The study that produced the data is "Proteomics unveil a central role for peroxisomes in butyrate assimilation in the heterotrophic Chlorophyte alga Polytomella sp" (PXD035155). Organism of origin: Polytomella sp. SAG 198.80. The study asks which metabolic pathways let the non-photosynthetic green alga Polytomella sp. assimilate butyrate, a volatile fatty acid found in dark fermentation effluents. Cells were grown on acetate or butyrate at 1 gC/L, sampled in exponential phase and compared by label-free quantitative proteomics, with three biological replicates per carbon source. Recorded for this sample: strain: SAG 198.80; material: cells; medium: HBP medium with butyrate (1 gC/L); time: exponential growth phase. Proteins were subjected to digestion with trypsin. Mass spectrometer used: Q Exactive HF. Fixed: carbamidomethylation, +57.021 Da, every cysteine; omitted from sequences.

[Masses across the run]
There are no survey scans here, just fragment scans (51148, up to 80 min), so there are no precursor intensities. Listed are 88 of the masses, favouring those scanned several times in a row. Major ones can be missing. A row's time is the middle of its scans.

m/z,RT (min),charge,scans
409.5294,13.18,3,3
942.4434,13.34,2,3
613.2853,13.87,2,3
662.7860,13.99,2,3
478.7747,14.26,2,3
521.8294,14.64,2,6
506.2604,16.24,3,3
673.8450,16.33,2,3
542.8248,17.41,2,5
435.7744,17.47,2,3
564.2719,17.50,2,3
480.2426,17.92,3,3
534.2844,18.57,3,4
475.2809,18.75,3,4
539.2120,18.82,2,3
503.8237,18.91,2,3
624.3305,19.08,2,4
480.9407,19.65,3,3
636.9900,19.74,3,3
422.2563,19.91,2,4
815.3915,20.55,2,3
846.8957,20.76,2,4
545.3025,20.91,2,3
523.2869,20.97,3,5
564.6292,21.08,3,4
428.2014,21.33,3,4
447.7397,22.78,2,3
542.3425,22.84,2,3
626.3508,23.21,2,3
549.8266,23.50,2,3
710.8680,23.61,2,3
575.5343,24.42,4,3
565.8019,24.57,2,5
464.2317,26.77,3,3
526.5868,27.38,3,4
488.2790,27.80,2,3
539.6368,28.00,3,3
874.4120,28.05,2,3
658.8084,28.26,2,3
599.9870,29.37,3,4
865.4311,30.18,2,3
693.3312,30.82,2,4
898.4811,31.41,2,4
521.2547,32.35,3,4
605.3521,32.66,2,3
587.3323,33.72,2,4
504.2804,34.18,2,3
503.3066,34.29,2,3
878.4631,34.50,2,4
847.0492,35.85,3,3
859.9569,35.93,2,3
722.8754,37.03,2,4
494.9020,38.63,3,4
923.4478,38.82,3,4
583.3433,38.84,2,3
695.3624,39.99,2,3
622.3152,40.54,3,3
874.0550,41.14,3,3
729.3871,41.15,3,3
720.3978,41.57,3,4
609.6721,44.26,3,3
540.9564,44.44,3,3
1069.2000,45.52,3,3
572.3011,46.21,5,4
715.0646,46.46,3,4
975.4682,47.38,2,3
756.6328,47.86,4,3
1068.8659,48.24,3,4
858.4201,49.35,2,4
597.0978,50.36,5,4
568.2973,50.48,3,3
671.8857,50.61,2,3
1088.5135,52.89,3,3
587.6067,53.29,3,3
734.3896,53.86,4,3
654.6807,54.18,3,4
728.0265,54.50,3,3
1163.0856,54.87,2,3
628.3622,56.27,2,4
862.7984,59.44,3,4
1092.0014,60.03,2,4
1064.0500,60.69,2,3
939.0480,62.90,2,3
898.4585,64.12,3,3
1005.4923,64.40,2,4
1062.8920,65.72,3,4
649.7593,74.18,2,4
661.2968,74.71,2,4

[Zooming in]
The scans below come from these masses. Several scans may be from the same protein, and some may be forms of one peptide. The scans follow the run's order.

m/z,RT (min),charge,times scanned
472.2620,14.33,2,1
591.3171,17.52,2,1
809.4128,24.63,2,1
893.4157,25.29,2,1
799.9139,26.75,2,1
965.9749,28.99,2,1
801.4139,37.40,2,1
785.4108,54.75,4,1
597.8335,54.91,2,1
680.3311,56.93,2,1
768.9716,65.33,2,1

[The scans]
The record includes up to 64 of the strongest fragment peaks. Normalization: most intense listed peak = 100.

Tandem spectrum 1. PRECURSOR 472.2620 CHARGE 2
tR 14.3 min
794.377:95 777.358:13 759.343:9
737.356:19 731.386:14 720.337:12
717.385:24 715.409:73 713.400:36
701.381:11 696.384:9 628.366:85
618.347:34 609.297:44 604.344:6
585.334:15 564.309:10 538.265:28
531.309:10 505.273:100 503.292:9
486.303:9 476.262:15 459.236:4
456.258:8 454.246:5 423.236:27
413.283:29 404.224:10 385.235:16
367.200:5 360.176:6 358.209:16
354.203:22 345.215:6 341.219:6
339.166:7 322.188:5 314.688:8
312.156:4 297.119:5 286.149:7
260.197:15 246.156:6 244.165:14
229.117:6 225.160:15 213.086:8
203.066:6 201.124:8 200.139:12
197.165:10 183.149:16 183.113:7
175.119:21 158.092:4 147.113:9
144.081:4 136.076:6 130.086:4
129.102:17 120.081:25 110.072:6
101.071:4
Peak labels: y1+ 175.119 | y2+ 246.156 | y4+ 404.224 | y5+ 505.273 | y7+ 715.409 | y7++ 358.209 | b2+ 229.117 | y1-NH3+ 158.092 | a2+ 201.124
Candidates:
1. LDPITASAR (prob. 99%)
Protein: Alpha-1,6-glucosidases pullulanase-type C-terminal domain-containing protein (PPAR00522_LOCUS4081, A0A7S0UVW4, Polytomella parva)

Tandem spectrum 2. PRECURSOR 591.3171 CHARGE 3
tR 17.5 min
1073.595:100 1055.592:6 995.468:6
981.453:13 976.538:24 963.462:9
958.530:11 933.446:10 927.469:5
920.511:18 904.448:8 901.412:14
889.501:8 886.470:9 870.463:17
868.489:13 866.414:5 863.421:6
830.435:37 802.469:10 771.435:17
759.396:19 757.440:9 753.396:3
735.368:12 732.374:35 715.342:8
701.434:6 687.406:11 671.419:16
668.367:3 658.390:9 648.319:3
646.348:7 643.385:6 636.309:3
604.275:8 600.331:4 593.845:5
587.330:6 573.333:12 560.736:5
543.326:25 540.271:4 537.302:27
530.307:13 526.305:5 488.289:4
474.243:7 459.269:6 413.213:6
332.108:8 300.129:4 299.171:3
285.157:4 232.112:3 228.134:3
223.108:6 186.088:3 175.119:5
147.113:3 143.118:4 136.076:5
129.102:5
Peak labels: y1+ 147.113 | y6+ 646.348 | y10+ 958.530 | b2+ 228.134 | b3+ 285.157 | b4+ 413.213 | b5+ 526.305 | y1-H2O+ 129.102 | y9-NH3+ 870.463
Candidates:
1. LNGQLADVAAVAAELADK picked at isotope +3 (prob. 55%)
Protein: Tetratricopeptide SHNi-TPR domain-containing protein (PPAR00522_LOCUS1157, A0A7S0Y9U9, Polytomella parva), if the peptide is right

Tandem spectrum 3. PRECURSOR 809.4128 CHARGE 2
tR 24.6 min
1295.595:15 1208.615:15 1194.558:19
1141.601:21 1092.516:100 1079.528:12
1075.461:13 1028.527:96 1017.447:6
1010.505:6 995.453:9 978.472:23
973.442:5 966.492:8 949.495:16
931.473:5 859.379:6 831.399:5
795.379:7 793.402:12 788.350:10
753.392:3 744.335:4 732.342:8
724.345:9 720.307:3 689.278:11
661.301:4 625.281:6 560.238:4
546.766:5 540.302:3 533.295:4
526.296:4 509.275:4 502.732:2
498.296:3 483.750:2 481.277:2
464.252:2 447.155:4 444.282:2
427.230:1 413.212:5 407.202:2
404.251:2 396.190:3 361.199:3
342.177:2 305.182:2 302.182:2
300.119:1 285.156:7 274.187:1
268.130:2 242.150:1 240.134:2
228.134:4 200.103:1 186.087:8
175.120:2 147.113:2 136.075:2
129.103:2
Peak labels: y1+ 147.113 | y3+ 305.182 | y4+ 404.251 | y5+ 533.295 | y7+ 793.402 | y10+ 1092.516 | y10++ 546.766 | b2+ 186.087 | b3+ 285.156 | b4+ 413.212 | b5+ 526.296 | y1-H2O+ 129.103 | y9-CH4SO+ 931.473 | y10-CH4SO+ 1028.527 | b3-NH3+ 268.130 | b4-NH3+ 396.190 | b5-NH3+ 509.275 | internal PSD 300.119 | internal NVQ 342.177 | internal PSDM(ox) 447.155 | internal PSDM(ox)L 560.238 | internal PSDM(ox)LE 689.278
Candidates:
1. ANVQLPSDM(ox)LEVASK (prob. 99%)
Protein: Uncharacterized protein (PPAR00522_LOCUS12754, A0A6U0W3C2, Polytomella parva)

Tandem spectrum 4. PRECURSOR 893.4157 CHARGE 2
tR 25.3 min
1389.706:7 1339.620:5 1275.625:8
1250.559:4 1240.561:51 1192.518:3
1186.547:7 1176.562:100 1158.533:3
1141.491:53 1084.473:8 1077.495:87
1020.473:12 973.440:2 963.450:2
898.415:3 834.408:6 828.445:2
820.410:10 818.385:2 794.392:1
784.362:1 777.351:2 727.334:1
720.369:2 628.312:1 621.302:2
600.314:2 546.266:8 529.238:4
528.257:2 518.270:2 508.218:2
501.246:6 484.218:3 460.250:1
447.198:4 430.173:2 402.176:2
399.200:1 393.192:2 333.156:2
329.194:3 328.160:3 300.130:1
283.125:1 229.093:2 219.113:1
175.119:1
Peak labels: y1+ 175.119 | y3+ 393.192 | y4+ 508.218 | y5+ 621.302 | y6+ 784.362 | y7+ 898.415 | y9+ 1084.473 | y10+ 1141.491 | y11+ 1240.561 | y12+ 1339.620 | y13++ 727.334 | b2+ 219.113 | b3+ 333.156 | b4+ 447.198 | b5+ 546.266 | y3-CH4SO+ 329.194 | y6-CH4SO+ 720.369 | y7-CH4SO+ 834.408 | y8-CH4SO+ 963.450 | y9-CH4SO+ 1020.473 | y10-CH4SO+ 1077.495 | y11-CH4SO+ 1176.562 | y12-CH4SO+ 1275.625 | b4-NH3+ 430.173 | b5-H2O+ 528.257 | b5-NH3+ 529.238 | b6-NH3+ 628.312 | a5+ 518.270 | internal ANN 300.130 | internal NNV 328.160 | internal ANNV 399.200
Candidates:
1. FANNVVGGENYIDM(ox)AR (prob. 99%)
Protein: Uncharacterized protein (PPAR00522_LOCUS12754, A0A6U0W3C2, Polytomella parva)

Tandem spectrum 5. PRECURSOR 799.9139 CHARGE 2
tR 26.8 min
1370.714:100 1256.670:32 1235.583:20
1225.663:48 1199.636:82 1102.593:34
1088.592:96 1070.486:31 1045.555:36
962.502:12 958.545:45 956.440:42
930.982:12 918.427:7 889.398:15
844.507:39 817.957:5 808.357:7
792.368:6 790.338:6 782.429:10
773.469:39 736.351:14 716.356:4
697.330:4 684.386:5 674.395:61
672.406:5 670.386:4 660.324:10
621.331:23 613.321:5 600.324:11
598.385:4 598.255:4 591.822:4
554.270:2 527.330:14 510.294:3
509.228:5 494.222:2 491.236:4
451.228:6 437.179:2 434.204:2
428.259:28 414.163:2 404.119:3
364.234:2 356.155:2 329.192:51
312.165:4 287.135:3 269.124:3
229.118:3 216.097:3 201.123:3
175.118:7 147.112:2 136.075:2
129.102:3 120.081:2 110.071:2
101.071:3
Peak labels: y1+ 175.118 | y3+ 329.192 | y4+ 428.259 | y5+ 527.330 | y6+ 674.395 | y7+ 773.469 | y8+ 844.507 | y9+ 958.545 | y11+ 1102.593 | y12+ 1199.636 | y12++ 600.324 | y13+ 1256.670 | y15+ 1370.714 | b2+ 229.118 | y3-NH3+ 312.165 | y5-NH3+ 510.294 | y12-NH3++ 591.822 | b10-H2O+ 808.357 | a2+ 201.123 | internal GGGP 269.124 | internal PGSN 356.155 | imm. F 120.081
Candidates:
1. VEGGGPGSNAVFVVPGR (prob. 99%)
Protein: Alpha-1,6-glucosidases pullulanase-type C-terminal domain-containing protein (PPAR00522_LOCUS4081, A0A7S0UVW4, Polytomella parva)

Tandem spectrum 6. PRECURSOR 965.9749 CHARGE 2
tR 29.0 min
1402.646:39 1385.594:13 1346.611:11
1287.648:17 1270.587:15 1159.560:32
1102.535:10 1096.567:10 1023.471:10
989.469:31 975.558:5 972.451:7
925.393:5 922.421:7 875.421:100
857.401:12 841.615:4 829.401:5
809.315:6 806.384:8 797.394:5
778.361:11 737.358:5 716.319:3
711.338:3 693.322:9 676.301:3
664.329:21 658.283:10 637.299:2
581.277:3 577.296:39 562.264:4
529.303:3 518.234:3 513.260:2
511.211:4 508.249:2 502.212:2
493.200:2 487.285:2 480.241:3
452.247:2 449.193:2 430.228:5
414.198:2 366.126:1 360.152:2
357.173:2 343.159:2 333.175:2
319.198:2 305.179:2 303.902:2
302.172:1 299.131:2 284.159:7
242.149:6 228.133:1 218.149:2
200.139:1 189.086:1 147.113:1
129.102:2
Peak labels: no ion series assigned
Candidates: unknown

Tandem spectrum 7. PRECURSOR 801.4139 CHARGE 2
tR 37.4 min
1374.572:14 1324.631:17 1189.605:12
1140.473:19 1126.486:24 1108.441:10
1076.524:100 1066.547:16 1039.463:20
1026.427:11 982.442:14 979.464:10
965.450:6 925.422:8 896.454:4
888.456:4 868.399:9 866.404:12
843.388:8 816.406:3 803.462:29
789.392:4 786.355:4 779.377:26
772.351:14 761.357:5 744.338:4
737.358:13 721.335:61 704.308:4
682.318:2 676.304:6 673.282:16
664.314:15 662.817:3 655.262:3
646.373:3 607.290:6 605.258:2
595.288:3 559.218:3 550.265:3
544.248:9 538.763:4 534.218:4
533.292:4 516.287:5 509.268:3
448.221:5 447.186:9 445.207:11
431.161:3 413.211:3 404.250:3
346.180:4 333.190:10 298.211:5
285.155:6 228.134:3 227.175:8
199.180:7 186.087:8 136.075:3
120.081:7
Against scan 3, the neutral mass is about 16.00 Da lighter. The peaks in common include that scan's b2+, b3+, b4+, y4+ and y5+. Moved by the same mass, divided by the ion's charge: scan 3's y10+ to 1076.524, y10++ to 538.763.
Peak labels: y4+ 404.250 | y5+ 533.292 | y6+ 646.373 | y9+ 979.464 | y10+ 1076.524 | y10++ 538.763 | y11+ 1189.605 | b2+ 186.087 | b3+ 285.155 | b4+ 413.211 | b5-NH3+ 509.268 | internal SDML 447.186 | internal PSDMLE 673.282
Candidates:
1. ANVQLPSDMLEVASK (prob. 99%)
Protein: Uncharacterized protein (PPAR00522_LOCUS12754, A0A6U0W3C2, Polytomella parva)

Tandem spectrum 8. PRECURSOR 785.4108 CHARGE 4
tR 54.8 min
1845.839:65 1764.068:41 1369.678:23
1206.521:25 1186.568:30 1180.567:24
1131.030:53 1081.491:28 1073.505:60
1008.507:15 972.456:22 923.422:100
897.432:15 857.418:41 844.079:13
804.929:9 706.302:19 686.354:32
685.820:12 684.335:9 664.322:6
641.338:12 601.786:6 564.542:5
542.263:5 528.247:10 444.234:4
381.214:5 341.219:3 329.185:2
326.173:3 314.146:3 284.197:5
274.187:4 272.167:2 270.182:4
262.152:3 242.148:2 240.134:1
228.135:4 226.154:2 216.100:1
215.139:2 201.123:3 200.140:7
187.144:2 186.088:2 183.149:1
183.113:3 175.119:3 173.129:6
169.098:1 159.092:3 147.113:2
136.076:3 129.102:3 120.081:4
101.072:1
Peak labels: y1+ 175.119 | y2+ 262.152 | y6+ 706.302 | y11+ 1206.521 | y17+ 1845.839 | y17++ 923.422 | b2+ 228.135 | b3+ 341.219 | b4-NH3+ 381.214 | a1+ 101.072 | a2+ 200.140 | internal VLG 270.182 | internal VLA 284.197
Candidates:
1. QVLGVLAVVVDSLPKGEVEGEEGKGEEESR (prob. 60%)
Protein: Alpha-1,6-glucosidases pullulanase-type C-terminal domain-containing protein (PPAR00522_LOCUS4081, A0A7S0UVW4, Polytomella parva), if the peptide is right

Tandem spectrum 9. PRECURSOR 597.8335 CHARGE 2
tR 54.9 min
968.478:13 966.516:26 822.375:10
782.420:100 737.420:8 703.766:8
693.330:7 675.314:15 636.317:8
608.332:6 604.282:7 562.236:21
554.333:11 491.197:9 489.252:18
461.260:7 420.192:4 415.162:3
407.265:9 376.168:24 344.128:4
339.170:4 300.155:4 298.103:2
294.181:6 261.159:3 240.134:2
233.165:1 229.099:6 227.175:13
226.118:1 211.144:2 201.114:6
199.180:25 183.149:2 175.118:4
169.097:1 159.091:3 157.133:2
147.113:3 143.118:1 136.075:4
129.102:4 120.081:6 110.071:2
Peak labels: y1+ 147.113 | y2+ 294.181 | y3+ 407.265 | y4+ 554.333 | y6+ 782.420 | b2+ 227.175 | y1-H2O+ 129.102 | a2+ 199.180 | internal PM 229.099 | internal FL-CO 233.165 | internal FL 261.159 | internal LAD 300.155 | internal DPM 344.128 | internal PMF 376.168 | internal ADPM 415.162 | internal PMFL 489.252 | internal DPMF 491.197 | internal PMFLF 636.317 | imm. F 120.081
Candidates:
1. ILADPMFLFK (prob. 99%)
Protein: Uncharacterized protein (PPAR00522_LOCUS12754, A0A6U0W3C2, Polytomella parva)

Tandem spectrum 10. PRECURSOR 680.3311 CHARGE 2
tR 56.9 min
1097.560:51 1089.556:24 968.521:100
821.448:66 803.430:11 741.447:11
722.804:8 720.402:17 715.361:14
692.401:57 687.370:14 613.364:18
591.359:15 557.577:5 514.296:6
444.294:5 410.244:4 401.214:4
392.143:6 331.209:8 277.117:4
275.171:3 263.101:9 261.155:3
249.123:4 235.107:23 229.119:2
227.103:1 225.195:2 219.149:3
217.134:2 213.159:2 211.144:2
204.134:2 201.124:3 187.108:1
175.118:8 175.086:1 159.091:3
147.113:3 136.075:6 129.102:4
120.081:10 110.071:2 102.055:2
Peak labels: y1+ 175.118 | y3+ 331.209 | y4+ 444.294 | y5+ 591.359 | y6+ 692.401 | y7+ 821.448 | y8+ 968.521 | y9+ 1097.560 | b2+ 263.101 | b3+ 392.143 | y7-H2O+ 803.430 | a2+ 235.107 | internal TF 249.123 | internal FE 277.117 | imm. E 102.055 | imm. F 120.081
Candidates:
1. DFEFETFLGVR (prob. 99%)
Protein: Alpha-1,6-glucosidases pullulanase-type C-terminal domain-containing protein (PPAR00522_LOCUS4081, A0A7S0UVW4, Polytomella parva)

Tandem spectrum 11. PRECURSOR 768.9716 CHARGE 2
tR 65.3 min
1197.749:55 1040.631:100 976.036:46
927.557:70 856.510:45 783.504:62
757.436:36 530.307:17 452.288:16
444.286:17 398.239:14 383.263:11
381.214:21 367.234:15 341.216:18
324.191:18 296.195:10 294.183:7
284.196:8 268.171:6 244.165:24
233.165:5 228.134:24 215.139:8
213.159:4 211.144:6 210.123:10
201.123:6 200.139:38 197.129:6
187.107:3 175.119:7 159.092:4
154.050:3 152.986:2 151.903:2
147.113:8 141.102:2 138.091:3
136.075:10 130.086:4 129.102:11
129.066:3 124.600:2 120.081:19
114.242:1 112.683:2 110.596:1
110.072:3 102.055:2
Peak labels: y1+ 147.113 | y2+ 244.165 | y4+ 444.286 | y7+ 757.436 | y8+ 856.510 | y9+ 927.557 | y10+ 1040.631 | b2+ 228.134 | b3+ 341.216 | b4+ 398.239 | y1-H2O+ 129.102 | y1-NH3+ 130.086 | b2-H2O+ 210.123 | b3-NH3+ 324.191 | b4-NH3+ 381.214 | a2+ 200.139 | internal SL 201.123 | internal LP 211.144 | internal VL 213.159 | internal VLA 284.196 | internal LGVL 383.263
Candidates:
1. QVLGVLAVVVDSLPK (prob. 99%)
Protein: Alpha-1,6-glucosidases pullulanase-type C-terminal domain-containing protein (PPAR00522_LOCUS4081, A0A7S0UVW4, Polytomella parva)

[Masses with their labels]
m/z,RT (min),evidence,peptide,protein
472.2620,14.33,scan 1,LDPITASAR,"Alpha-1,6-glucosidases pullulanase-type C-terminal domain-containing protein (A0A7S0UVW4)"
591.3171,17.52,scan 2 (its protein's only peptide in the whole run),LNGQLADVAAVAAELADK picked at isotope +3 (uncertain),"Tetratricopeptide SHNi-TPR domain-containing protein (A0A7S0Y9U9), if the peptide is right (rests on one peptide)"
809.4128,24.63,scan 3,ANVQLPSDM(ox)LEVASK,Uncharacterized protein (A0A6U0W3C2)
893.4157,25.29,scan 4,FANNVVGGENYIDM(ox)AR,Uncharacterized protein (A0A6U0W3C2)
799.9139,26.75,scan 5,VEGGGPGSNAVFVVPGR,"Alpha-1,6-glucosidases pullulanase-type C-terminal domain-containing protein (A0A7S0UVW4)"
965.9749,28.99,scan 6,unassigned,-
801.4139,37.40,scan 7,ANVQLPSDMLEVASK,Uncharacterized protein (A0A6U0W3C2)
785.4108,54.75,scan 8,QVLGVLAVVVDSLPKGEVEGEEGKGEEESR (uncertain),"Alpha-1,6-glucosidases pullulanase-type C-terminal domain-containing protein (A0A7S0UVW4), if the peptide is right"
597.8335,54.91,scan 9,ILADPMFLFK,Uncharacterized protein (A0A6U0W3C2)
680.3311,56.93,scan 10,DFEFETFLGVR,"Alpha-1,6-glucosidases pullulanase-type C-terminal domain-containing protein (A0A7S0UVW4)"
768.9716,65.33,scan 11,QVLGVLAVVVDSLPK,"Alpha-1,6-glucosidases pullulanase-type C-terminal domain-containing protein (A0A7S0UVW4)"

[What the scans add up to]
- Scans 1, 5, 10 and 11: 4 peptides of Alpha-1,6-glucosidases pullulanase-type C-terminal domain-containing protein (PPAR00522_LOCUS4081, A0A7S0UVW4, Polytomella parva). These scans cover residues 138-148, 329-343 and 405-430 of its 432 residues. Scan 8 may belong here too.
- Scans 3, 4, 7 and 9: 3 peptides of Uncharacterized protein (PPAR00522_LOCUS12754, A0A6U0W3C2, Polytomella parva). These scans cover residues 126-140, 174-183 and 377-392 of its 397 residues.